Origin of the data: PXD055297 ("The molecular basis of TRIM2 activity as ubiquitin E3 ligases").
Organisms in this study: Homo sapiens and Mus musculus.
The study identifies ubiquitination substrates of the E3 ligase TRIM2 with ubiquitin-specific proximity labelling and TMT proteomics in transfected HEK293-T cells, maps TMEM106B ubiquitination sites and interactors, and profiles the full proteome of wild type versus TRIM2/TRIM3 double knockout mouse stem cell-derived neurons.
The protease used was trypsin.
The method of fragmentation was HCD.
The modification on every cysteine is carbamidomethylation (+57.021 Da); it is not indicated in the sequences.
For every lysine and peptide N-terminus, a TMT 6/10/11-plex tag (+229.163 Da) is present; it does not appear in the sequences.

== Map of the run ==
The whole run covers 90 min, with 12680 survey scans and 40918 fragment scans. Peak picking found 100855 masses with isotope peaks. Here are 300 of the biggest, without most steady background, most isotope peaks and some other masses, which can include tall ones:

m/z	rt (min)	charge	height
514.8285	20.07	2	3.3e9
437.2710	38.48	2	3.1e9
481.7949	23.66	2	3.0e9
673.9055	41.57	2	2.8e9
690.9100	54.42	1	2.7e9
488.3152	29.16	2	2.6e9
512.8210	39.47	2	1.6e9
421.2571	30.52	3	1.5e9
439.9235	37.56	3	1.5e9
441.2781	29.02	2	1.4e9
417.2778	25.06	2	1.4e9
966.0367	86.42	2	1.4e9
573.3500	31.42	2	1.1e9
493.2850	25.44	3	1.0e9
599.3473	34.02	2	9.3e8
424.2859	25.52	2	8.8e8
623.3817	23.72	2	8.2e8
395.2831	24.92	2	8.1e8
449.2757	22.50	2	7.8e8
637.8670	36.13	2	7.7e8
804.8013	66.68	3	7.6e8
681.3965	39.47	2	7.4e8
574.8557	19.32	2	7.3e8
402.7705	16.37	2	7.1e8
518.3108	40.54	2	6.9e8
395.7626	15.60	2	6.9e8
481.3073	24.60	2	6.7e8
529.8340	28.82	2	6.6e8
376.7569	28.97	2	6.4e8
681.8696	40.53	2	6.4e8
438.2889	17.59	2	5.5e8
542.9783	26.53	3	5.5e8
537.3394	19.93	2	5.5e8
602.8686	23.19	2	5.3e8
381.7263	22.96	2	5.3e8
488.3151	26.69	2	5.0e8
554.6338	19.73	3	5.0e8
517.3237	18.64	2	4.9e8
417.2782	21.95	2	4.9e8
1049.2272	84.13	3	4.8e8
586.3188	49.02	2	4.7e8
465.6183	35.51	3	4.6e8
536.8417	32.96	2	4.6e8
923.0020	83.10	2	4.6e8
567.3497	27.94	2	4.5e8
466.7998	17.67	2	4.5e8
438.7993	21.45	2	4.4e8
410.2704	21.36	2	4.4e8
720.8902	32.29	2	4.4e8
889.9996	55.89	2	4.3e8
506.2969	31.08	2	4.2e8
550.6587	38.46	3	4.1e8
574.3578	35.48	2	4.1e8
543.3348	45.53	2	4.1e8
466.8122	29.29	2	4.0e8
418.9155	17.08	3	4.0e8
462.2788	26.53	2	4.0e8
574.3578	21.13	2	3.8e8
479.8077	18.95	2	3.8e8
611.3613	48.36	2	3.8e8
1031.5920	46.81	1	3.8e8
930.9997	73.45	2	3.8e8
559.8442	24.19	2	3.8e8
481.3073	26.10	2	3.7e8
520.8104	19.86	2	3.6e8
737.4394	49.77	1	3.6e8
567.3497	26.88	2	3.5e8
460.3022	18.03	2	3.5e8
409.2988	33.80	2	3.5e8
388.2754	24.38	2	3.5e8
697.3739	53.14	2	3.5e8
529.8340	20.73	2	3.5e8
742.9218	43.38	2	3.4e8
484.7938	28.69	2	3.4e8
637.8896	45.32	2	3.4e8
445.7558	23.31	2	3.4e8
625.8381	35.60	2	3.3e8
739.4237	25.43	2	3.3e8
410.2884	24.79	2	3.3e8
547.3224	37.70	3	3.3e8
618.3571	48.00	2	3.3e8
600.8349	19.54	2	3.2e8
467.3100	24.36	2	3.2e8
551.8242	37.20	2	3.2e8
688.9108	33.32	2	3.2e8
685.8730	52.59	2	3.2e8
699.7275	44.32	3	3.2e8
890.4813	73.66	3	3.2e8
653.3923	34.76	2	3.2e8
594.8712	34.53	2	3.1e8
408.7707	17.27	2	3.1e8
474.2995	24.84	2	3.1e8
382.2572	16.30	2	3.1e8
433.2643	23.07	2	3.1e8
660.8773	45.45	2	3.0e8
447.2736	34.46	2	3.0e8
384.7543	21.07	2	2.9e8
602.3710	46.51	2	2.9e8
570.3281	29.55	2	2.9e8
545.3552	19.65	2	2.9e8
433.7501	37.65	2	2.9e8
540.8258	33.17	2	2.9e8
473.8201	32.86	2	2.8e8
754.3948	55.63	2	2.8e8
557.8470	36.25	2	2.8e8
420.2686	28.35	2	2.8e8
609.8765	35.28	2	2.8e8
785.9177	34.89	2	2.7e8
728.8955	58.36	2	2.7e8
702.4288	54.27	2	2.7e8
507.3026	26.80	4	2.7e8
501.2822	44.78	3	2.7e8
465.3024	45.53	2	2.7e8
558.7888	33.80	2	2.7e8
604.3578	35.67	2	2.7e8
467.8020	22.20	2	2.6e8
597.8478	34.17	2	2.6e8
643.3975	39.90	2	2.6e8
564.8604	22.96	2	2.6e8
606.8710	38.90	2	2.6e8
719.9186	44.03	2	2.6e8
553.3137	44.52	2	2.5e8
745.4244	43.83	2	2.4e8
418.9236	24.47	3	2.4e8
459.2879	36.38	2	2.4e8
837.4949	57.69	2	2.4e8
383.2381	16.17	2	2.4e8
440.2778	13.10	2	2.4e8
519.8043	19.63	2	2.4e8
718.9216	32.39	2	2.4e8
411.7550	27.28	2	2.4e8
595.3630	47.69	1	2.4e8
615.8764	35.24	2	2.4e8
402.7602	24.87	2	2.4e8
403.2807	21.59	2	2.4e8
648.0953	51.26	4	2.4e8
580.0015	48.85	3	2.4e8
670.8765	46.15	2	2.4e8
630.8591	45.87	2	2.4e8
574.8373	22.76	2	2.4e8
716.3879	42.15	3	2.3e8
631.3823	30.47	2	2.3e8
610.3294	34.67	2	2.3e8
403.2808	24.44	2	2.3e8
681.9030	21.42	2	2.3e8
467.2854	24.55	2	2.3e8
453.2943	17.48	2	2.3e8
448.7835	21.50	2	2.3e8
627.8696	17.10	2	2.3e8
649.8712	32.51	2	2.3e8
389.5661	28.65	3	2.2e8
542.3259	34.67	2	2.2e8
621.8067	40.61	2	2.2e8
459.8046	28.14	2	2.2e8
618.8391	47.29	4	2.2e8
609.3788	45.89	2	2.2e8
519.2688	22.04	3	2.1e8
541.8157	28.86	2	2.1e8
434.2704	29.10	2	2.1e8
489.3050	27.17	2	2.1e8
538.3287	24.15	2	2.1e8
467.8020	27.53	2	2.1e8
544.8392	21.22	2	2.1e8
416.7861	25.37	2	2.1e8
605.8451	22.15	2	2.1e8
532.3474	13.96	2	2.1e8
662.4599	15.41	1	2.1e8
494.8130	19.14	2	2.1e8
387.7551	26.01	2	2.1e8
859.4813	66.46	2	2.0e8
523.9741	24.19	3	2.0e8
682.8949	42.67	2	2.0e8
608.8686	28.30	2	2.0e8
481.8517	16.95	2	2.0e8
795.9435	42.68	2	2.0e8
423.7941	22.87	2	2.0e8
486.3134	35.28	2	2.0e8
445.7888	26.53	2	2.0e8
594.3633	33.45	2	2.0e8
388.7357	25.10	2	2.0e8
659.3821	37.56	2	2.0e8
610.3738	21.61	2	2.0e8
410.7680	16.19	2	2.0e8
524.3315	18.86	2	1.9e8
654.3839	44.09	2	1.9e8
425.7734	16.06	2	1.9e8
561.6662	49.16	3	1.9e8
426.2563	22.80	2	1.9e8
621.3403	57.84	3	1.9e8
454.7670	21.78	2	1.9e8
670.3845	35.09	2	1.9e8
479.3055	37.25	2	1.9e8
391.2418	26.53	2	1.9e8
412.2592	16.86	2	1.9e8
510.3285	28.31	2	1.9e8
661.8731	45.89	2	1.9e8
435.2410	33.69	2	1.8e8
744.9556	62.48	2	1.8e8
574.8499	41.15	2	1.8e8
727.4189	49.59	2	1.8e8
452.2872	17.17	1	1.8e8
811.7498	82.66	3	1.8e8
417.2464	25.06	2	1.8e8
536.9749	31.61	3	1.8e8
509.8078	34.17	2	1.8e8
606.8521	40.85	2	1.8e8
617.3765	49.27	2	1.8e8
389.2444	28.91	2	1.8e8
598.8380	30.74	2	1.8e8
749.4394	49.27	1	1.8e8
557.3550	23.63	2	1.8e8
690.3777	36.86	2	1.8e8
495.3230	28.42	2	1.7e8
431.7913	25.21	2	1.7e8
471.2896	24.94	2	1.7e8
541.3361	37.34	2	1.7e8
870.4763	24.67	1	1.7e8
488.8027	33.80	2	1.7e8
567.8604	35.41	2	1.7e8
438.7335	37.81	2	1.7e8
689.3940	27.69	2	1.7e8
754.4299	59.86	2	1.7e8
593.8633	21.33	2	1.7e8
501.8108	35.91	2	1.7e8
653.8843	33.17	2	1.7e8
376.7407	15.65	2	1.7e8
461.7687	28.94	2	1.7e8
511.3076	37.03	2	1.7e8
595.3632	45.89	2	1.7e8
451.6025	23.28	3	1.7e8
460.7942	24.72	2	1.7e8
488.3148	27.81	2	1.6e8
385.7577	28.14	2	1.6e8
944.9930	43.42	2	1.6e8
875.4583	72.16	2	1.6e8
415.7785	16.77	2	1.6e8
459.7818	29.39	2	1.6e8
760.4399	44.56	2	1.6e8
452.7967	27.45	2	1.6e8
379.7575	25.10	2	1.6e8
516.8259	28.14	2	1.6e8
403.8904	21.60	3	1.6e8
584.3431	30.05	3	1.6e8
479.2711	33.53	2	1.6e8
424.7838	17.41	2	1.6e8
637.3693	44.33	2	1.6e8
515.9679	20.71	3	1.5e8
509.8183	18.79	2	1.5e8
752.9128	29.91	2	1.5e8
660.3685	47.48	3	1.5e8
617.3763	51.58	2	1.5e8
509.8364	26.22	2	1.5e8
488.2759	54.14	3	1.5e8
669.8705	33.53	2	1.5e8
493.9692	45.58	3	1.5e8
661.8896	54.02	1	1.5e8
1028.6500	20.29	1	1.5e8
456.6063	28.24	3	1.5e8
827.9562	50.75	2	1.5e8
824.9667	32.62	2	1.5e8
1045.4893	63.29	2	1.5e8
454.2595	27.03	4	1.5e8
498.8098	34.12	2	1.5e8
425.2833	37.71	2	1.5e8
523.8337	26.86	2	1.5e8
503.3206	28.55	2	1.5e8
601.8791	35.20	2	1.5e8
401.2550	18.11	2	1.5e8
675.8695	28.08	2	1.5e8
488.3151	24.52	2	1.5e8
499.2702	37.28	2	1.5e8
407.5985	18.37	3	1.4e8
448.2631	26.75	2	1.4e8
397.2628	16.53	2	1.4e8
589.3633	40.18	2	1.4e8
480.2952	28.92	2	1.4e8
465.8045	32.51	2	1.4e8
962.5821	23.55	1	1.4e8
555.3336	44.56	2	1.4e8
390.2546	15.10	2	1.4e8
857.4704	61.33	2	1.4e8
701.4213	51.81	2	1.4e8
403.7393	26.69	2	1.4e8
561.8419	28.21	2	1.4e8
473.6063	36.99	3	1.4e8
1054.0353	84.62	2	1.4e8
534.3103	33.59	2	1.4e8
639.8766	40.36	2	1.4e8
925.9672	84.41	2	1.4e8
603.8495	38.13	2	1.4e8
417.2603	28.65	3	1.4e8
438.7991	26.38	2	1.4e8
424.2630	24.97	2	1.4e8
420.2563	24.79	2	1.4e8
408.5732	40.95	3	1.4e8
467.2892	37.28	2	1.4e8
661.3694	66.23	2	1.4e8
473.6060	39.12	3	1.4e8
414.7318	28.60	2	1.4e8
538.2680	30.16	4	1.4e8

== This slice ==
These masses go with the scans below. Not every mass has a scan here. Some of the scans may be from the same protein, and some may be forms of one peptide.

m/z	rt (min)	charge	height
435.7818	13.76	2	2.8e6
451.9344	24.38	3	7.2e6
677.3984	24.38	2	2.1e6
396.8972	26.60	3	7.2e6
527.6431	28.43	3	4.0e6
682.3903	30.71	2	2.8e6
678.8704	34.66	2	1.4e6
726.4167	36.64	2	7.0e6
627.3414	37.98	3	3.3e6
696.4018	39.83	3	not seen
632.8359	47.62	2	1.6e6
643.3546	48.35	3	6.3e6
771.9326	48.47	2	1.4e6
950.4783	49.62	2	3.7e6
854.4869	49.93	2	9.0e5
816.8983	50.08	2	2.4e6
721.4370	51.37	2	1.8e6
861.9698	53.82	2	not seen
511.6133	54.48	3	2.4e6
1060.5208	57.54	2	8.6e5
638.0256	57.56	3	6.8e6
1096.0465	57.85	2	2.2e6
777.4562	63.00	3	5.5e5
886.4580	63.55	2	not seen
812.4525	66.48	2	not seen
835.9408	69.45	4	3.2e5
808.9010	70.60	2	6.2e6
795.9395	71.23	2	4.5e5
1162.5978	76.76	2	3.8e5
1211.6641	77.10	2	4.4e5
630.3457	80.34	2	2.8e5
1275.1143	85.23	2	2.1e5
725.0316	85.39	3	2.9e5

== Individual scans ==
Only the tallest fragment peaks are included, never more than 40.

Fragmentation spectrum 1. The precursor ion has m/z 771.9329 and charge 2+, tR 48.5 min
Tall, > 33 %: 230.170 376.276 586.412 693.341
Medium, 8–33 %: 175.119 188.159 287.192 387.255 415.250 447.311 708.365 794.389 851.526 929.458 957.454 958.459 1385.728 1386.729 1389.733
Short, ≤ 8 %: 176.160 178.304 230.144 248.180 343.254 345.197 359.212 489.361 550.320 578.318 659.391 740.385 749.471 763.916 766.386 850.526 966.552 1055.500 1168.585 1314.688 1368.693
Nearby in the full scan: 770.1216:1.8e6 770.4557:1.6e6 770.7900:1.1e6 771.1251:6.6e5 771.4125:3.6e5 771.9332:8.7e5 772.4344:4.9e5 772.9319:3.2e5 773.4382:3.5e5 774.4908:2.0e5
ID: GQYN[+0.9840]TYPIK (confidence 99%)
Source protein: Protein transport protein Sec61 subunit alpha isoform 1 (Sec61a1, P61620)
Matched peaks: 230.170 tag ion | 376.276 y1 | 586.412 y3 | 693.341 b4 | 794.389 b5 | 415.250 b2 | 287.192 b1 | 957.454 b6 | 929.458 a6 | 387.255 a2 | 550.320 a3 | 850.526 y5 | 578.318 b3 | 749.471 y4 | 489.361 y2

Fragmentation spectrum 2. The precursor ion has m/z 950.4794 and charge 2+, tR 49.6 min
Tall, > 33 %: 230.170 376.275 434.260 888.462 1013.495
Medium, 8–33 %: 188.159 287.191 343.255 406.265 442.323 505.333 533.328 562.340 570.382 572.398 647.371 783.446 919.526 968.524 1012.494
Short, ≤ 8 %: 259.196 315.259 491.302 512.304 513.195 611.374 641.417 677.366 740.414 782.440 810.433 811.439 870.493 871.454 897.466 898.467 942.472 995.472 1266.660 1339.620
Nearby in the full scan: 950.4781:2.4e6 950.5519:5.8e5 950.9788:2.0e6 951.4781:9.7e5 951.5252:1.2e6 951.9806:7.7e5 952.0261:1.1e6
ID: GFVNYSDPNDADK (confidence 99%)
Source protein: ELAV-like protein 3 (Elavl3, Q60900)
Matched peaks: 230.170 tag ion | 376.275 y1 | 434.260 b2 | 888.462 y6 | 287.191 b1 | 562.340 y3 | 1012.494 b7 | 406.265 a2 | 647.371 b4 | 533.328 b3 | 505.333 a3 | 259.196 a1 | 782.440 a5 | 491.302 y2 | 810.433 b5 | 995.472 b7-NH3 | 513.195 PNDAD internal | 677.366 y4 | 897.466 b6

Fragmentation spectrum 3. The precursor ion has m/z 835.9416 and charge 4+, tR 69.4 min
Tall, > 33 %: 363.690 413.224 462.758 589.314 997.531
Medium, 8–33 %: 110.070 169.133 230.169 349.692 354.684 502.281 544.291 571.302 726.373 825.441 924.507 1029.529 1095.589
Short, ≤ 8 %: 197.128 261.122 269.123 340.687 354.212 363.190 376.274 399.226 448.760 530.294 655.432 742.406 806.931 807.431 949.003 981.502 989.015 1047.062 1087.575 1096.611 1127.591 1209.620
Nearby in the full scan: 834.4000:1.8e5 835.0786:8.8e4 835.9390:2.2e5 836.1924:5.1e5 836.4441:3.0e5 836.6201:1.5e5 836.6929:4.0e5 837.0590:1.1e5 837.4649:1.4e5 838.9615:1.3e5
ID: SNASHVVYPVPGNLEEEEWVRPVM[+15.9949]K (confidence 90%)
Source protein: SWI/SNF complex subunit SMARCC2 (Smarcc2, Q6PDG5)
Matched peaks: 363.690 b5^2 | 413.224 b6^2 | 997.531 y15-CH4SO^2 | 462.758 b7^2 | 589.314 b4 | 1029.529 y15^2 | 726.373 b5 | 354.684 b5-H2O^2 | 110.070 imm(H) | 825.441 b6 | 230.169 tag ion | 924.507 b7 | 169.133 PV-CO internal | 502.281 b3 | 1095.589 y17-CH4SO^2 | 571.302 b4-H2O | 544.291 b8^2 | 269.123 PGN internal | 1127.591 y17^2 | 655.432 y4-CH4SO | 1087.575 b8 | 376.274 y1 | 261.122 YP internal | 807.431 b6-H2O | 197.128 PV internal

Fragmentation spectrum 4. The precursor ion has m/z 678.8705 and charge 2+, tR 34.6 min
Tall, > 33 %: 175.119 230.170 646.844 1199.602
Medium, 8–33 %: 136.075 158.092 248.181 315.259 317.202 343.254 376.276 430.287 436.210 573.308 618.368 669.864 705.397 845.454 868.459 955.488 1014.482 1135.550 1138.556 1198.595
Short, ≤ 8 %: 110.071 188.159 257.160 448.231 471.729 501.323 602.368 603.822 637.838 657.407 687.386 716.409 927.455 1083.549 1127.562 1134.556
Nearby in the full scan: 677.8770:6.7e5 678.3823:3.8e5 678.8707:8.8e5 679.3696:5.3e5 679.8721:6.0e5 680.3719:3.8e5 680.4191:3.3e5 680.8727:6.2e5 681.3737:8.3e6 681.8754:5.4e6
ID: LSTSSYSQVR (confidence 99%)
Source protein: Proteasome activator complex subunit 4 (Psme4, Q5SSW2)
Matched peaks: 230.170 tag ion | 175.119 y1 | 343.254 b1 | 705.397 b5 | 315.259 a1 | 1014.482 y9 | 430.287 b2 | 136.075 imm(Y) | 669.864 prec-H2O^2 | 618.368 b4 | 158.092 y1-NH3 | 955.488 b7 | 868.459 b6 | 1083.549 b8 | 257.160 y2-NH3 | 927.455 y8 | 687.386 b5-H2O

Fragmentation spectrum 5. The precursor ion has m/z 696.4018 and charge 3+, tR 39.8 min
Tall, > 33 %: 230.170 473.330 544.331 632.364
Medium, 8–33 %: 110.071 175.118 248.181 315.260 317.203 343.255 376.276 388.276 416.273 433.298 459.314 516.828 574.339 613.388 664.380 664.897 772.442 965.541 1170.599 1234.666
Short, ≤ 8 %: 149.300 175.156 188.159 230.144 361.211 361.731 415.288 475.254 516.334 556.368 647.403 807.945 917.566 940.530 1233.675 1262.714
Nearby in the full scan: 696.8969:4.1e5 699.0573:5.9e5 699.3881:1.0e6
ID: SVQPLADDDSKPK (confidence 99%)
Source protein: Dual specificity calcium/calmodulin-dependent 3',5'-cyclic nucleotide phosphodiesterase 1B (Pde1b, Q01065)
Matched peaks: 230.170 tag ion | 473.330 y2 | 544.331 b3 | 459.314 y4^2 | 317.203 b1 | 376.276 y1 | 416.273 b2 | 772.442 y10^2 | 516.828 y5^2 | 574.339 y6^2 | 388.276 a2 | 1170.599 b9 | 516.334 a3 | 807.945 b11^2 | 940.530 b7 | 1262.714 y7

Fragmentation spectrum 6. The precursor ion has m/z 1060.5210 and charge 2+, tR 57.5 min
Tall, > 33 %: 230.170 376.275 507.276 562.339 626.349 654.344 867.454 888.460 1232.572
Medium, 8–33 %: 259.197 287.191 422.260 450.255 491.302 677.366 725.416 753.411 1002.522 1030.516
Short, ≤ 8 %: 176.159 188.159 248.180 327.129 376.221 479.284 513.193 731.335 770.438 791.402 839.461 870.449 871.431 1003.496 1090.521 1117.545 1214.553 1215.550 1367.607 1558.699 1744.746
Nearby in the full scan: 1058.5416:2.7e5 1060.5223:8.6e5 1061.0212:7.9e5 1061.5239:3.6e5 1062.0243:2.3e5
Against scan 2, this peptide measures about 220.08 Da heavier. Shared peaks include that scan's b1, y1, y2, y3, y4 and y6. Moved by the same mass: scan 2's b2 to 654.344 (b4 here), b3 to 753.411 (b5 here), b4 to 867.454 (b6 here), b5 to 1030.516 (b7 here), b6 to 1117.545 (b8 here).
ID: GYGFVNYSDPNDADK (confidence 99%)
Source protein: ELAV-like protein 3 (Elavl3, Q60900)
Matched peaks: 230.170 tag ion | 888.460 y6 | 376.275 y1 | 654.344 b4 | 626.349 a4 | 1232.572 b9 | 562.339 y3 | 867.454 b6 | 507.276 b3 | 753.411 b5 | 450.255 b2 | 287.191 b1 | 422.260 a2 | 725.416 a5 | 491.302 y2 | 1002.522 a7 | 1030.516 b7 | 677.366 y4 | 259.197 a1 | 1215.550 b9-NH3 | 513.193 PNDAD internal | 1117.545 b8 | 327.129 DPN internal | 1558.699 b12 | 1090.521 y8 | 1003.496 y7 | 791.402 y5 | 870.449 y6-H2O | 871.431 y6-NH3 | 839.461 a6 | 479.284 a3

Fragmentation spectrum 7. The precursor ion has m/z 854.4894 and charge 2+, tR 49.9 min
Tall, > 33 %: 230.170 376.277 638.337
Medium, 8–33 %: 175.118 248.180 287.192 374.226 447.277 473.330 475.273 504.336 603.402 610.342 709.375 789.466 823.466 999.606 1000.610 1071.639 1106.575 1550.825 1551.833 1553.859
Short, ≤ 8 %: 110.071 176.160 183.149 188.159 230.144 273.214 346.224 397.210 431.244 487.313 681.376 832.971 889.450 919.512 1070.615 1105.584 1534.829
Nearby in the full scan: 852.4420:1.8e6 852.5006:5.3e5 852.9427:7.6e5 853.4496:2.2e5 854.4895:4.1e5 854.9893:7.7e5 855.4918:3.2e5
ID: GSTYAPIGEVQK (confidence 99%)
Source protein: Sarcoplasmic/endoplasmic reticulum calcium ATPase 2 (Atp2a2, O55143)
Matched peaks: 230.170 tag ion | 638.337 b4 | 376.277 y1 | 709.375 b5 | 610.342 a4 | 475.273 b3 | 999.606 y7 | 504.336 y2 | 789.466 y5 | 603.402 y3 | 287.192 b1 | 447.277 a3 | 374.226 b2 | 681.376 a5 | 919.512 b7 | 397.210 PIGE internal | 487.313 y2-NH3 | 1105.584 b9

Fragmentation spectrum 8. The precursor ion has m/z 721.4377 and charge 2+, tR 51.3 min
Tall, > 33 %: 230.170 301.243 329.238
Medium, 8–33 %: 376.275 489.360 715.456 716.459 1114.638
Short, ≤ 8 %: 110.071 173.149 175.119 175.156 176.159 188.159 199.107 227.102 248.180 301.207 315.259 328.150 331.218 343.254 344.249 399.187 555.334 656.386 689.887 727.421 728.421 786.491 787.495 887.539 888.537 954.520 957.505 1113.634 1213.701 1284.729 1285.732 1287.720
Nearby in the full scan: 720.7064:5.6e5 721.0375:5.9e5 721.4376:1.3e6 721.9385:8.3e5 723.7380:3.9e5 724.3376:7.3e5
ID: VPETAPELK (confidence 99%)
Source protein: E3 ubiquitin-protein ligase UBR3 (Ubr3, Q5U430)
Matched peaks: 230.170 tag ion | 329.238 b1 | 301.243 a1 | 715.456 y4 | 376.275 y1 | 489.360 y2 | 1113.634 y8 | 328.150 PET internal | 656.386 b4 | 786.491 y5 | 555.334 b3 | 887.539 y6 | 727.421 b5 | 399.187 PETA internal

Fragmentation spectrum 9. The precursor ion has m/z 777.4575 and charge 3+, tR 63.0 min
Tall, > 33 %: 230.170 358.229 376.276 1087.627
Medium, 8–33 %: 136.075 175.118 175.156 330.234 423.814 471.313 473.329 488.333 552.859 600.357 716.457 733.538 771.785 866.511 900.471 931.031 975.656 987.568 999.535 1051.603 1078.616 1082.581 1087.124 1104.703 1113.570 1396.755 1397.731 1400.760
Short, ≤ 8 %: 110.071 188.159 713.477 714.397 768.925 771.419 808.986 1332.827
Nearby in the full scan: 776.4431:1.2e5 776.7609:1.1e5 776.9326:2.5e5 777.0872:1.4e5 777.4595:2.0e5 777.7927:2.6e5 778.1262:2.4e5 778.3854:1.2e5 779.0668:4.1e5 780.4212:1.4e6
ID: QLENGEVNIEELKK (confidence 99%)
Source protein: Dual specificity calcium/calmodulin-dependent 3',5'-cyclic nucleotide phosphodiesterase 1B (Pde1b, Q01065)
Matched peaks: 230.170 tag ion | 376.276 y1 | 358.229 b1 | 900.471 b6 | 600.357 b3 | 471.313 b2 | 330.234 a1 | 999.535 b7 | 1104.703 y5 | 771.785 prec-NH3^3 | 975.656 y4 | 488.333 y4^2 | 1113.570 b8 | 733.538 y2 | 423.814 y3^2 | 552.859 y5^2 | 771.419 b5 | 714.397 b4 | 808.986 y10^2

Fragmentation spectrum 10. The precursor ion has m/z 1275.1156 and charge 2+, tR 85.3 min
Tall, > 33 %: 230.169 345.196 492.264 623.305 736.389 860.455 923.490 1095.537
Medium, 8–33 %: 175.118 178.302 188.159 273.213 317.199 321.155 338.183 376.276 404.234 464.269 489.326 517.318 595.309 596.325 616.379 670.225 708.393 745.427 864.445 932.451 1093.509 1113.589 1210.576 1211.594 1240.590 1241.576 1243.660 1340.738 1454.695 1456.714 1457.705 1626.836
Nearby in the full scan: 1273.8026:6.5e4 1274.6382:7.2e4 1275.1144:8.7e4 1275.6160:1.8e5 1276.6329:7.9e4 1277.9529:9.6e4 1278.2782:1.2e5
ID: DFMIQGGDFVN[+0.9840]GDGTGVASIYR (confidence 99%)
Source protein: Peptidyl-prolyl cis-trans isomerase H (PPIH, O43447, Homo sapiens)
Matched peaks: 623.305 b3 | 923.490 y9 | 230.169 tag ion | 492.264 b2 | 1095.537 y11 | 345.196 b1 | 736.389 b4 | 175.118 y1 | 595.309 a3 | 1210.576 y12 | 864.445 b5 | 464.269 a2 | 1093.509 b8 | 708.393 y6 | 1457.705 y14 13C | 1240.590 b9 | 1456.714 y14 | 321.155 y2-NH3 | 338.183 y2 | 317.199 a1 | 1454.695 b11

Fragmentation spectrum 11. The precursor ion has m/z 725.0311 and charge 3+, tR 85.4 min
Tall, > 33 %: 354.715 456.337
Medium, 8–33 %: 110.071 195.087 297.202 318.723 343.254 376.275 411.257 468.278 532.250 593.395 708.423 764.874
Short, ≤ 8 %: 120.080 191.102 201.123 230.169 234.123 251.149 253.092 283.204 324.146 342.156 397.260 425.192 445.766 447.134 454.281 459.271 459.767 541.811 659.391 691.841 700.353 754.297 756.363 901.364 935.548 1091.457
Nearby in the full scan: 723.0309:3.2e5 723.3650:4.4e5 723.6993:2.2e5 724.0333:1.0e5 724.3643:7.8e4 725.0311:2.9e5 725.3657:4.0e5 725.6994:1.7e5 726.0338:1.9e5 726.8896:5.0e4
ID: LLHDLNFSDDEIHGFTA (confidence 99%)
Source protein: Cytochrome b5 reductase 4 (Cyb5r4, Q3TDX8)
Matched peaks: 354.715 b4^2 | 456.337 b2 | 110.071 imm(H) | 468.278 b6^2 | 297.202 b3^2 | 708.423 b4 | 532.250 y5 | 343.254 b1 | 411.257 b5^2 | 764.874 b11^2 | 195.087 HG internal | 593.395 b3 | 756.363 y7-H2O | 700.353 b10^2 | 691.841 b10-NH3^2 | 120.080 imm(F) | 230.169 tag ion | 342.156 HGF internal | 541.811 b7^2 | 253.092 HD internal | 935.548 b6 | 191.102 y2 | 1091.457 y10 | 251.149 LH internal | 459.767 b6-NH3^2 | 459.271 b6-H2O^2 | 447.134 SDDE internal

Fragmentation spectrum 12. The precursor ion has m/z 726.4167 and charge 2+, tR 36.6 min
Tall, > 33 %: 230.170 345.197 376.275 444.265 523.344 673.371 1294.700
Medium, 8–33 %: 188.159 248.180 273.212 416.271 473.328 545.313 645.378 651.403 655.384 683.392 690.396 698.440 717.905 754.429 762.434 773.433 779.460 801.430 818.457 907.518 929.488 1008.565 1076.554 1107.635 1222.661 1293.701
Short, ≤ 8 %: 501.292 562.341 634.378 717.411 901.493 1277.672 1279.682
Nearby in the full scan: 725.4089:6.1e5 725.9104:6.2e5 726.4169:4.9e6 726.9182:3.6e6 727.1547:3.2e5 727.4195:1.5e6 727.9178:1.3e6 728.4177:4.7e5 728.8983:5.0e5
ID: DVTQQQFK (confidence 99%)
Source protein: Proteasome activator complex subunit 4 (Psme4, Q5SSW2)
Matched peaks: 230.170 tag ion | 345.197 b1 | 376.275 y1 | 523.344 y2 | 444.265 b2 | 673.371 b4 | 545.313 b3 | 801.430 b5 | 416.271 a2 | 651.403 y3 | 717.905 prec-NH3^2 | 929.488 b6 | 779.460 y4 | 1008.565 y6 | 907.518 y5 | 1107.635 y7 | 773.433 a5 | 645.378 a4 | 762.434 y4-NH3 | 1076.554 b7 | 634.378 y3-NH3 | 717.411 prec-H2O^2 | 901.493 a6

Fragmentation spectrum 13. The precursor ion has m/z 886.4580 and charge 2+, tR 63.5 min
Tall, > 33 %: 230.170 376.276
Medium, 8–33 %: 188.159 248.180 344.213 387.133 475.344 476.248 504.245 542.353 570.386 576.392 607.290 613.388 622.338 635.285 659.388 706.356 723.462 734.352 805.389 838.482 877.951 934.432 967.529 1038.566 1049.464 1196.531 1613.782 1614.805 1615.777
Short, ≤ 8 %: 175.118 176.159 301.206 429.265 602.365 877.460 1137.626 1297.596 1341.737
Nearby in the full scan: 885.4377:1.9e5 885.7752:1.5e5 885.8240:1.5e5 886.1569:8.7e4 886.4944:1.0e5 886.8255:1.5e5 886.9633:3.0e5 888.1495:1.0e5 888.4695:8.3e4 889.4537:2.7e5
ID: NCMVAEDFTVK (confidence 99%)
Source protein: Insulin-like growth factor 1 receptor (Igf1r, Q60751)
Matched peaks: 230.170 tag ion | 376.276 y1 | 1049.464 b7 | 635.285 b3 | 734.352 b4 | 723.462 y4 | 504.245 b2 | 1038.566 y7 | 344.213 b1 | 476.248 a2 | 475.344 y2 | 805.389 b5 | 607.290 a3 | 877.951 prec-NH3^2 | 934.432 b6 | 576.392 y3 | 706.356 a4 | 967.529 y6 | 1196.531 b8 | 838.482 y5 | 877.460 prec-H2O^2 | 1137.626 y8

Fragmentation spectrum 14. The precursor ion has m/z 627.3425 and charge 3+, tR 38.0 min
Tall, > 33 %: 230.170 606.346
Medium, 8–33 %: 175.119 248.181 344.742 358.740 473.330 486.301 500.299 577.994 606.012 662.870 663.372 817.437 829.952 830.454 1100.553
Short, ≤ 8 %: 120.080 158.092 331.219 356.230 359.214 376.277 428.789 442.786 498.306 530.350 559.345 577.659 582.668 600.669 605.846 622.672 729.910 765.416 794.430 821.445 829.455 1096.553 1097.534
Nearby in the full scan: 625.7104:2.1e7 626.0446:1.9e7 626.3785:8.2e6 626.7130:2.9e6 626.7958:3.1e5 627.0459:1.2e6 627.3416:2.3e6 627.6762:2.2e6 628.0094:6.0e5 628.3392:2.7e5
ID: EKPADM[+15.9949]QNFGLR (confidence 99%)
Source protein: SWI/SNF complex subunit SMARCC2 (Smarcc2, Q6PDG5)
Matched peaks: 230.170 tag ion | 606.012 prec-CH4SO^3 | 500.299 b5^2 | 175.119 y1 | 817.437 y7-CH4SO | 1100.553 y10-CH4SO | 358.740 b2^2 | 359.214 b1 | 331.219 a1 | 120.080 imm(F) | 158.092 y1-NH3 | 442.786 b4^2

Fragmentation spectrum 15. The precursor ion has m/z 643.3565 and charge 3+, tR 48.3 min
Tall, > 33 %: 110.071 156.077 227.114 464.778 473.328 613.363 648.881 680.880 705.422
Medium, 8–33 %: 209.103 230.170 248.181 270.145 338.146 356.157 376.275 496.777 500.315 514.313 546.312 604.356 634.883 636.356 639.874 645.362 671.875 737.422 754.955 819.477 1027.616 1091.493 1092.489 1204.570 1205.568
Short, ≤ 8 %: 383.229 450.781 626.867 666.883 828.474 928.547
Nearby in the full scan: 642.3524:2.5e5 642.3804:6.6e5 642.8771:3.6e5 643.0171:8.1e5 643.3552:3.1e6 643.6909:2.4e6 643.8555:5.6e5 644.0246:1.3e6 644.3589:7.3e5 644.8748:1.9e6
ID: M[+15.9949]KEEVPTALVEAH (confidence 99%)
Source protein: SWI/SNF complex subunit SMARCC2 (Smarcc2, Q6PDG5)
Matched peaks: 156.077 y1 | 110.071 imm(H) | 680.880 b8^2 | 227.114 y2 | 230.170 tag ion | 546.312 b5^2 | 645.362 b7^2 | 737.422 b9^2 | 496.777 b4^2 | 209.103 y2-H2O | 636.356 b7-H2O^2 | 671.875 b8-H2O^2 | 338.146 y3-H2O | 1027.616 b5-CH4SO | 270.145 PTA internal | 356.157 y3 | 928.547 b4-CH4SO | 383.229 PTAL internal

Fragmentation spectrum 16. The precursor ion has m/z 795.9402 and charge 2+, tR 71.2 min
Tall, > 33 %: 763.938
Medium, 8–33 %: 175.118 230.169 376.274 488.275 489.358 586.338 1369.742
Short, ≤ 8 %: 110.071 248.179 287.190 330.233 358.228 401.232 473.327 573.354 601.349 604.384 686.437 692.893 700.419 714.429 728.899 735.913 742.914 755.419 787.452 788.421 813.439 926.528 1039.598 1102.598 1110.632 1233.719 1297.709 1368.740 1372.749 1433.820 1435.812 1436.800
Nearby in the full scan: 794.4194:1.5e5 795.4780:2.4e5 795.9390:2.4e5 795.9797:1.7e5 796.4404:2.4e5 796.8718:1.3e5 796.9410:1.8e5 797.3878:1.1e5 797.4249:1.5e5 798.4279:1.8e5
ID: GNSIIM[+15.9949]LEALER (confidence 90%)
Source protein: Small nuclear ribonucleoprotein G (Snrpg, P62309) (or a close relative)
Matched peaks: 763.938 prec-CH4SO^2 | 230.169 tag ion | 175.118 y1 | 488.275 y4 | 601.349 b4 | 714.429 b5 | 686.437 a5 | 573.354 a4 | 1039.598 b8-CH4SO | 926.528 y8-CH4SO | 1110.632 b9-CH4SO | 401.232 b2 | 287.190 b1 | 813.439 y7-CH4SO

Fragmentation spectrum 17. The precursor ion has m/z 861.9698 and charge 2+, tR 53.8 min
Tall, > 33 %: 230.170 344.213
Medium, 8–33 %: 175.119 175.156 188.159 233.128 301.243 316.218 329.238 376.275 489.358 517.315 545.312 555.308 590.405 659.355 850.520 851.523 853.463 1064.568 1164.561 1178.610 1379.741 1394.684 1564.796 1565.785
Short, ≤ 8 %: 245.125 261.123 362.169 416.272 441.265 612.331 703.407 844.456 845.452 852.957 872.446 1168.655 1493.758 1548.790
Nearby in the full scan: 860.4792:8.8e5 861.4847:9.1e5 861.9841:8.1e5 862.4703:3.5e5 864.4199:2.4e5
ID: VSENPYTSGIIASR (confidence 90%)
Source protein: VPS10 domain-containing receptor SorCS1 (Sorcs1, Q9JLC4)
Matched peaks: 230.170 tag ion | 659.355 b4 | 329.238 b1 | 301.243 a1 | 1064.568 y10 | 1394.684 y13 | 175.119 y1 | 1178.610 y11 | 545.312 b3 | 1164.561 b9 | 853.463 prec-H2O^2 13C | 517.315 a3 | 416.272 b2 | 362.169 PYT internal | 703.407 y7 | 245.125 y2-NH3 | 1548.790 b13 | 852.957 prec-H2O^2
Looks chimeric with: NPNGPYPYTLK, 2+, precursor 861.48. Ions: 376.275 y1 | 441.265 b2 | 489.358 y2 | 555.308 b3 | 590.405 y3 | 612.331 b4 | 850.520 y5 | 872.446 b6

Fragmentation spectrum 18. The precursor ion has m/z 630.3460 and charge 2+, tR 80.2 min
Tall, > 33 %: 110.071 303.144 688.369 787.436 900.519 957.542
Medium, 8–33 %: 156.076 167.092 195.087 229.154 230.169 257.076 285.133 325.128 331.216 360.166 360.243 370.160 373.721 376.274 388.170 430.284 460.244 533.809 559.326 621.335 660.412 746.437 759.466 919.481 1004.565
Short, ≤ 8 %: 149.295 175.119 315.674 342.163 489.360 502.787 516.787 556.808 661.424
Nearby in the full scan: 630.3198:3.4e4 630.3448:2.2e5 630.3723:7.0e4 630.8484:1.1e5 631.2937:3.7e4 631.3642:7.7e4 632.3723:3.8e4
ID: TVEEVLGHF (confidence 99%)
Source protein: Sarcoplasmic/endoplasmic reticulum calcium ATPase 2 (Atp2a2, O55143)
Matched peaks: 688.369 b4 | 110.071 imm(H) | 957.542 b7 | 787.436 b5 | 303.144 y2 | 900.519 b6 | 195.087 GH internal | 230.169 tag ion | 559.326 b3 | 360.166 y3 | 167.092 GH-CO internal | 285.133 y2-H2O | 430.284 b2 | 331.216 b1 | 621.335 prec-H2O^2

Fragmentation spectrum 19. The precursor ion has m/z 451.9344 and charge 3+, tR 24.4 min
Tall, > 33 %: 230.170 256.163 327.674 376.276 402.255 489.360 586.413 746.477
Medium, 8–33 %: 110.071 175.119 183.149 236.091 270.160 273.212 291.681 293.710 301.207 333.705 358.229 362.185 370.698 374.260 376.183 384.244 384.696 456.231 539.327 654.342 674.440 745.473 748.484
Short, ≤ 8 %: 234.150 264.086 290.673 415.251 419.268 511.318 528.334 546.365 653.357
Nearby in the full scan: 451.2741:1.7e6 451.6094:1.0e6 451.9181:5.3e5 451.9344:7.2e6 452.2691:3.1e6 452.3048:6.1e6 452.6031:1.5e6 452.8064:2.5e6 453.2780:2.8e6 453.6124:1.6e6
ID: ATHDNPLK (confidence 99%)
Source protein: Sarcoplasmic/endoplasmic reticulum calcium ATPase 2 (Atp2a2, O55143)
Matched peaks: 376.276 y1 | 230.170 tag ion | 327.674 b4^2 | 402.255 b2 | 489.360 y2 | 586.413 y3 | 270.160 b3^2 | 110.071 imm(H) | 384.696 b5^2 | 376.183 b5-NH3^2 | 301.207 b1 | 273.212 a1 | 654.342 b4 | 374.260 a2 | 384.244 b2-H2O | 293.710 y3^2 | 511.318 a3

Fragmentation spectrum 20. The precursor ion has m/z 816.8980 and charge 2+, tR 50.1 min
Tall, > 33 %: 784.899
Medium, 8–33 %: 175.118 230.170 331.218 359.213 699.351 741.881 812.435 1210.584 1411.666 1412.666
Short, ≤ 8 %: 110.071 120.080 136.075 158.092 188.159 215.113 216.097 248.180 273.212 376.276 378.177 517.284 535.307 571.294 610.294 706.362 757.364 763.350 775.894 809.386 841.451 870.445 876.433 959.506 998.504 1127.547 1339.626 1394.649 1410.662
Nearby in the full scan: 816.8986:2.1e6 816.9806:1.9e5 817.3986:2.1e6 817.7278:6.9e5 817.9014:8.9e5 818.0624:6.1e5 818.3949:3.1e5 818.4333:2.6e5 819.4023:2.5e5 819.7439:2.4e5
ID: EM[+15.9949]EQLFSQYGR (confidence 99%)
Source protein: ELAV-like protein 3 (Elavl3, Q60900)
Matched peaks: 784.899 prec-CH4SO^2 | 230.170 tag ion | 331.218 a1 | 699.351 b4-CH4SO | 359.213 b1 | 812.435 b5-CH4SO | 1210.584 y10-CH4SO | 175.118 y1 | 998.504 y8 | 571.294 b3-CH4SO | 378.177 y3-NH3 | 959.506 b6-CH4SO | 1127.547 y9 | 757.364 y6 | 610.294 y5 | 120.080 imm(F) | 870.445 y7 | 158.092 y1-NH3 | 763.350 b4 | 136.075 imm(Y) | 876.433 b5 | 215.113 y2-NH3

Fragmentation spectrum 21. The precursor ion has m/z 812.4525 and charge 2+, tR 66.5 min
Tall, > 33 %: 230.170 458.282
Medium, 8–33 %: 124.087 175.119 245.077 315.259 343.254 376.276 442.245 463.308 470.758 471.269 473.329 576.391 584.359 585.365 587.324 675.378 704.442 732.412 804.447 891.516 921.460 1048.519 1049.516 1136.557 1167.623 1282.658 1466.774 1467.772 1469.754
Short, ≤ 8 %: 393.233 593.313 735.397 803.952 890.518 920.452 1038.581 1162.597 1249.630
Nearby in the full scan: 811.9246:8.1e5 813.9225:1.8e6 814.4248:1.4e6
ID: LDEFGEQLSK (confidence 99%)
Source protein: Sarcoplasmic/endoplasmic reticulum calcium ATPase 2 (Atp2a2, O55143) (or a close relative)
Matched peaks: 230.170 tag ion | 458.282 b2 | 376.276 y1 | 463.308 y2 | 587.324 b3 | 343.254 b1 | 315.259 a1 | 576.391 y3 | 1048.519 b7 | 920.452 b6 | 890.518 y6

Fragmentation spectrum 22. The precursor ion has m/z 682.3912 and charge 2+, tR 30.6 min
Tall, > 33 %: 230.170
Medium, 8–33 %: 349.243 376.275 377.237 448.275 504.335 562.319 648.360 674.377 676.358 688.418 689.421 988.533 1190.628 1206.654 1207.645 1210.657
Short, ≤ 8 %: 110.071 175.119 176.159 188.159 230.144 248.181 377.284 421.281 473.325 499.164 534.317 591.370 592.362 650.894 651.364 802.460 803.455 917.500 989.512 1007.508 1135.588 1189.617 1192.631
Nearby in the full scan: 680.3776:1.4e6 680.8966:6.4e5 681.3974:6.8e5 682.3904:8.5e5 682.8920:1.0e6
ID: FANNPSQK (confidence 99%)
Source protein: ELAV-like protein 3 (Elavl3, Q60900) (or a close relative)
Matched peaks: 230.170 tag ion | 688.418 y4 | 376.275 y1 | 676.358 b4 | 377.237 b1 | 562.319 b3 | 349.243 a1 | 448.275 b2 | 504.335 y2 | 534.317 a3 | 591.370 y3 | 802.460 y5

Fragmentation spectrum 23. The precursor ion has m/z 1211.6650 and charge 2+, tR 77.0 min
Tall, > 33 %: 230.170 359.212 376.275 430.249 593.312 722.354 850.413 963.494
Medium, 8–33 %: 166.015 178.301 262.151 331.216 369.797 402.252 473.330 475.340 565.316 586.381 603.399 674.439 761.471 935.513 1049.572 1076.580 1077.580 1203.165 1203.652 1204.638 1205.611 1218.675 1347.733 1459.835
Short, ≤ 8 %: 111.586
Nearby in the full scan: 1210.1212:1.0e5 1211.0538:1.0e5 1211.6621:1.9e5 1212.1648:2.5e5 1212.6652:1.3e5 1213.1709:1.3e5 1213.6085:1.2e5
ID: EAYEQLLQTENLSAQVK (confidence 99%)
Source protein: Lysine-specific demethylase 6A (Kdm6a, O70546)
Matched peaks: 230.170 tag ion | 376.275 y1 | 963.494 b6 | 850.413 b5 | 722.354 b4 | 593.312 b3 | 430.249 b2 | 359.212 b1 | 1077.580 b7 13C | 761.471 y5 | 1076.580 b7 | 603.399 y3 | 475.340 y2 | 674.439 y4 | 1204.638 b8 | 565.316 a3 | 331.216 a1 | 1459.835 y11 | 402.252 a2

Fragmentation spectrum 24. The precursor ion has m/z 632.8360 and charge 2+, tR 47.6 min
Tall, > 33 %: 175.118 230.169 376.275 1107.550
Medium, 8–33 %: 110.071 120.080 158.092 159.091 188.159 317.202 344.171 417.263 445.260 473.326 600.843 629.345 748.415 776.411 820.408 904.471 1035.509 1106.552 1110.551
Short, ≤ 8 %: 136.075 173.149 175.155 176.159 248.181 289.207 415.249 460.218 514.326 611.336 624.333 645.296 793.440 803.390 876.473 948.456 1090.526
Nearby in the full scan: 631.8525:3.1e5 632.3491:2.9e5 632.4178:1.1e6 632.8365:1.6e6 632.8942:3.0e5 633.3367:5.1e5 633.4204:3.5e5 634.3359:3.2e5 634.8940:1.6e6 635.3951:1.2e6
ID: SQPSFQWR (confidence 99%)
Source protein: Dual specificity calcium/calmodulin-dependent 3',5'-cyclic nucleotide phosphodiesterase 1B (Pde1b, Q01065)
Matched peaks: 230.169 tag ion | 175.118 y1 | 445.260 b2 | 820.408 y6 | 317.202 b1 | 904.471 b6 | 629.345 b4 | 159.091 imm(W) | 776.411 b5 | 748.415 a5 | 120.080 imm(F) | 344.171 y2-NH3 | 158.092 y1-NH3 | 417.263 a2 | 611.336 b4-H2O | 289.207 a1 | 460.218 QPSF internal | 876.473 a6

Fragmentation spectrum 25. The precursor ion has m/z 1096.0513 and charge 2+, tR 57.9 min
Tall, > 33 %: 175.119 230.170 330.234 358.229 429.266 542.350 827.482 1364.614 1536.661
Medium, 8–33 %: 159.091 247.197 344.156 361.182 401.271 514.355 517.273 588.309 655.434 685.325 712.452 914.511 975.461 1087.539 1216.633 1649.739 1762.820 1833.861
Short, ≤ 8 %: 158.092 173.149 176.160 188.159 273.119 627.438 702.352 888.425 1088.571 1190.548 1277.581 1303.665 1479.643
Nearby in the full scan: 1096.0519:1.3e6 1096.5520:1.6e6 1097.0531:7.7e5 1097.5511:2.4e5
ID: QALLGDSSSQSWNAGVADR (confidence 99%)
Source protein: Syntaxin-6 (Stx6, Q9JKK1)
Matched peaks: 429.266 b2 | 358.229 b1 | 542.350 b3 | 230.170 tag ion | 175.119 y1 | 1364.614 y13 | 330.234 a1 | 827.482 b6 | 1536.661 y15 | 655.434 b4 | 1649.739 y16 | 401.271 a2 | 514.355 a3 | 1833.861 y18 | 975.461 y9 | 1762.820 y17 | 517.273 y5 | 588.309 y6 | 685.325 y7-NH3 | 1087.539 prec-NH3^2 | 159.091 imm(W) | 914.511 b7 | 361.182 y3 | 344.156 y3-NH3 | 1216.633 b10 | 712.452 b5 | 1303.665 b11 | 273.119 y2-NH3 | 1190.548 y11 | 888.425 y8 | 1479.643 y14 | 702.352 y7 | 1277.581 y12 | 1088.571 b9 | 627.438 a4 | 158.092 y1-NH3

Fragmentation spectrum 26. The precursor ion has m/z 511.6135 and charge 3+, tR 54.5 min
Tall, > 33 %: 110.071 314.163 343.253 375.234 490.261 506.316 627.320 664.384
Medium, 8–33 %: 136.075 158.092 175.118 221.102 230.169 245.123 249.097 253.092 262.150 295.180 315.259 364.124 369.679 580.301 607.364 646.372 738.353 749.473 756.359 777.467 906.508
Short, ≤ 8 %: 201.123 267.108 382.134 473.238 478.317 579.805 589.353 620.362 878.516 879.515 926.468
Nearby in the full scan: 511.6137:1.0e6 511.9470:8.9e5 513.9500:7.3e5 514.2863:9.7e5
ID: LYTGLEHDLSR (confidence 99%)
Source protein: Proteasome activator complex subunit 4 (Psme4, Q5SSW2)
Matched peaks: 664.384 b4 | 490.261 y4 | 110.071 imm(H) | 375.234 y3 | 314.163 y5^2 | 627.320 y5 | 343.253 b1 | 506.316 b2 | 777.467 b5 | 230.169 tag ion | 175.118 y1 | 906.508 b6 | 756.359 y6 | 607.364 b3 | 749.473 a5 | 253.092 HD internal | 315.259 a1 | 262.150 y2 | 136.075 imm(Y) | 369.679 y6-H2O^2 | 249.097 EH-H2O internal | 245.123 y2-NH3 | 364.124 EHD-H2O internal | 738.353 y6-H2O | 646.372 b4-H2O | 158.092 y1-NH3 | 589.353 b3-H2O | 926.468 y8 | 201.123 LS internal | 473.238 y4-NH3 | 267.108 EH internal | 579.805 b8^2 | 878.516 a6 | 478.317 a2 | 382.134 EHD internal

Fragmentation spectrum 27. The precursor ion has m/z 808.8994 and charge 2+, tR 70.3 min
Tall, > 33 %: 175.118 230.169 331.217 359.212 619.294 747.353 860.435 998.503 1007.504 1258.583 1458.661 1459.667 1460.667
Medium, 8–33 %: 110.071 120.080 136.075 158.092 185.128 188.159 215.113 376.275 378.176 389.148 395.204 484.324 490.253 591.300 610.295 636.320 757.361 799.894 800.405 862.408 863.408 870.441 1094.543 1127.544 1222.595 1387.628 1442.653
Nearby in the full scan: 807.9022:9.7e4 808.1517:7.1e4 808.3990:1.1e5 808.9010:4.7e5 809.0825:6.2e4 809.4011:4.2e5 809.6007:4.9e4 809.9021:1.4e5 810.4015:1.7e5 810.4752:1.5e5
Relative to scan 20, this peptide measures about 16.00 Da lighter. The peaks in common include scan 20's b1, y1, y5, y6, y7, y8 and y9. Shifted by that mass: that scan's b4 to 747.353, b5 to 860.435.
ID: EMEQLFSQYGR (confidence 99%)
Source protein: ELAV-like protein 3 (Elavl3, Q60900)
Matched peaks: 230.169 tag ion | 747.353 b4 | 359.212 b1 | 860.435 b5 | 619.294 b3 | 175.118 y1 | 1258.583 y10 | 331.217 a1 | 998.503 y8 | 1007.504 b6 | 490.253 b2 | 120.080 imm(F) | 1127.544 y9 | 136.075 imm(Y) | 799.894 prec-H2O^2 | 757.361 y6 | 610.295 y5 | 378.176 y3-NH3 | 870.441 y7 | 158.092 y1-NH3 | 1094.543 b7 | 395.204 y3 | 591.300 a3 | 215.113 y2-NH3 | 389.148 MEQ internal | 1222.595 b8

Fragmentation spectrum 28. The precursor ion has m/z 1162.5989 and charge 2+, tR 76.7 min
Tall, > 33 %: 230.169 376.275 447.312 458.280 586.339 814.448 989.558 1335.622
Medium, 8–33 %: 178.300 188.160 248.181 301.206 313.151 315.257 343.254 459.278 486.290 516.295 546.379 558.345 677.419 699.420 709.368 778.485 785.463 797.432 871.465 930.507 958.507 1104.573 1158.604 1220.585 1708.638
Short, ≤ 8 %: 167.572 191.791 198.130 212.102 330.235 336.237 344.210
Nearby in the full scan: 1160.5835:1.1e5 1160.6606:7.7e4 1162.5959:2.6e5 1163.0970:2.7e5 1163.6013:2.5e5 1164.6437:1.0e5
ID: LDQLDGSFDDPNTMVAK (confidence 99%)
Source protein: Protein Hook homolog 1 (Hook1, Q8BIL5)
Matched peaks: 230.169 tag ion | 989.558 y7 | 458.280 b2 | 814.448 b5 | 1335.622 b10 | 376.275 y1 | 447.312 y2 | 586.339 b3 | 1220.585 b9 | 546.379 y3 | 343.254 b1 | 558.345 a3 | 699.420 b4 | 1104.573 y8 | 313.151 PNT internal | 315.257 a1 | 677.419 y4 | 871.465 b6 | 958.507 b7 | 797.432 b5-NH3 | 930.507 a7 | 212.102 PN internal

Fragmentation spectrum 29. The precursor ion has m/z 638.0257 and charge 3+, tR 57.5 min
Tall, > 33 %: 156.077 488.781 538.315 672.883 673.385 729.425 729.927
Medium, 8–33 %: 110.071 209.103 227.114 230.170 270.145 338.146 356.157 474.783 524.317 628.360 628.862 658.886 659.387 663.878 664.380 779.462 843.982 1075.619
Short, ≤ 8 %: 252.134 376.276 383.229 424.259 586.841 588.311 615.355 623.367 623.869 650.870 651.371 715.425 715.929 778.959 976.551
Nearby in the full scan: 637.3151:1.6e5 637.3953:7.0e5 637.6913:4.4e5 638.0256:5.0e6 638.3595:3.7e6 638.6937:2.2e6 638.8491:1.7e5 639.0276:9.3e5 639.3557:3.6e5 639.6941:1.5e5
Compared with scan 15, the neutral mass is about 15.99 Da lighter. Recurring here: that scan's y1, y2 and y3. Moved by the same mass, divided by the ion's charge: scan 15's b4^2 to 488.781, b5^2 to 538.315, b8^2 to 672.883, b9^2 to 729.425.
ID: MKEEVPTALVEAH (confidence 99%)
Source protein: SWI/SNF complex subunit SMARCC2 (Smarcc2, Q6PDG5)
Matched peaks: 673.385 b8^2 13C | 156.077 y1 | 672.883 b8^2 | 729.927 b9^2 13C | 538.315 b5^2 | 488.781 b4^2 | 729.425 b9^2 | 227.114 y2 | 110.071 imm(H) | 664.380 b8-H2O^2 13C | 628.862 b7-H2O^2 13C | 628.360 b7-H2O^2 | 230.170 tag ion | 663.878 b8-H2O^2 | 1075.619 b5 | 209.103 y2-H2O | 270.145 PTA internal | 338.146 y3-H2O | 356.157 y3 | 976.551 b4 | 586.841 b6^2 | 252.134 PTA-H2O internal | 424.259 b3^2 | 383.229 PTAL internal | 778.959 b10^2

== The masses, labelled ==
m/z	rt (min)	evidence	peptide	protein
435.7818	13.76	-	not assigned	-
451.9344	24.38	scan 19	ATHDNPLK	Atp2a2
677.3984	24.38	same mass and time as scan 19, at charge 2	ATHDNPLK	Atp2a2
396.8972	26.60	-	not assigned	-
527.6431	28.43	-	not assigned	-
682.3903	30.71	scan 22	FANNPSQK	Elavl3 (or a close relative)
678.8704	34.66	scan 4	LSTSSYSQVR	Psme4
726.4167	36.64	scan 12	DVTQQQFK	Psme4
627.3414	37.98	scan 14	EKPADM[+15.9949]QNFGLR	Smarcc2
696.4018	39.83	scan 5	SVQPLADDDSKPK	Pde1b
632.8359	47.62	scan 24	SQPSFQWR	Pde1b
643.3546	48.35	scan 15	M[+15.9949]KEEVPTALVEAH	Smarcc2
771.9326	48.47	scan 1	GQYN[+0.9840]TYPIK	Sec61a1
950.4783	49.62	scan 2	GFVNYSDPNDADK	Elavl3
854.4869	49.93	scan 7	GSTYAPIGEVQK	Atp2a2
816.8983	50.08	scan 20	EM[+15.9949]EQLFSQYGR	Elavl3
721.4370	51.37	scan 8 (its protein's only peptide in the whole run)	VPETAPELK	Ubr3 (rests on one peptide)
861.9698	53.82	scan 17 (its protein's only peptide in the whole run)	VSENPYTSGIIASR	Sorcs1 (rests on one peptide)
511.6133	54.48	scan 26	LYTGLEHDLSR	Psme4
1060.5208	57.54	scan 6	GYGFVNYSDPNDADK	Elavl3
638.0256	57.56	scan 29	MKEEVPTALVEAH	Smarcc2
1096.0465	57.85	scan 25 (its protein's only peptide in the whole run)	QALLGDSSSQSWNAGVADR	Stx6 (rests on one peptide)
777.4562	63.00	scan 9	QLENGEVNIEELKK	Pde1b
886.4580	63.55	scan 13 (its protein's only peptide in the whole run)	NCMVAEDFTVK	Igf1r (rests on one peptide)
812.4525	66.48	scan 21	LDEFGEQLSK	Atp2a2 (or a close relative)
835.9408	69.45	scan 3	SNASHVVYPVPGNLEEEEWVRPVM[+15.9949]K	Smarcc2
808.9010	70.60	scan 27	EMEQLFSQYGR	Elavl3
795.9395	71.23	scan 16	GNSIIM[+15.9949]LEALER	Snrpg (or a close relative)
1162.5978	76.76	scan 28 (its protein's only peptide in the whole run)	LDQLDGSFDDPNTMVAK	Hook1 (rests on one peptide)
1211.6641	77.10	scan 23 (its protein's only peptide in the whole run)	EAYEQLLQTENLSAQVK	Kdm6a (rests on one peptide)
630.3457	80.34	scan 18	TVEEVLGHF	Atp2a2
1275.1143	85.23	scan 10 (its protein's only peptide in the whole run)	DFMIQGGDFVN[+0.9840]GDGTGVASIYR	PPIH (rests on one peptide)
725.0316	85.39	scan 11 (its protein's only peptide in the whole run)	LLHDLNFSDDEIHGFTA	Cyb5r4 (rests on one peptide)

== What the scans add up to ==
- Scans 2, 6, 20, 22 and 27: 4 peptides of ELAV-like protein 3 (Elavl3, Q60900). These scans cover residues 81-95, 140-150 and 202-209 of its 367 residues. 1 of the peptides could also come from a close relative.
- Scans 3, 14, 15 and 29: 3 peptides of SWI/SNF complex subunit SMARCC2 (Smarcc2, Q6PDG5). These scans cover residues 172-196, 567-578 and 703-715 of its 1213 residues.
- Scans 4, 12 and 26: 3 peptides of Proteasome activator complex subunit 4 (Psme4, Q5SSW2). These scans cover residues 851-861, 974-983 and 1018-1025 of its 1843 residues.
- Scans 5, 9 and 24: 3 peptides of Dual specificity calcium/calmodulin-dependent 3',5'-cyclic nucleotide phosphodiesterase 1B (Pde1b, Q01065). These scans cover residues 44-57 and 442-462 of its 535 residues.
- Scans 7, 18, 19 and 21: 4 peptides of Sarcoplasmic/endoplasmic reticulum calcium ATPase 2 (Atp2a2, O55143). These scans cover residues 8-16, 253-262, 386-397 and 564-571 of its 1044 residues. 1 of the peptides could also come from a close relative.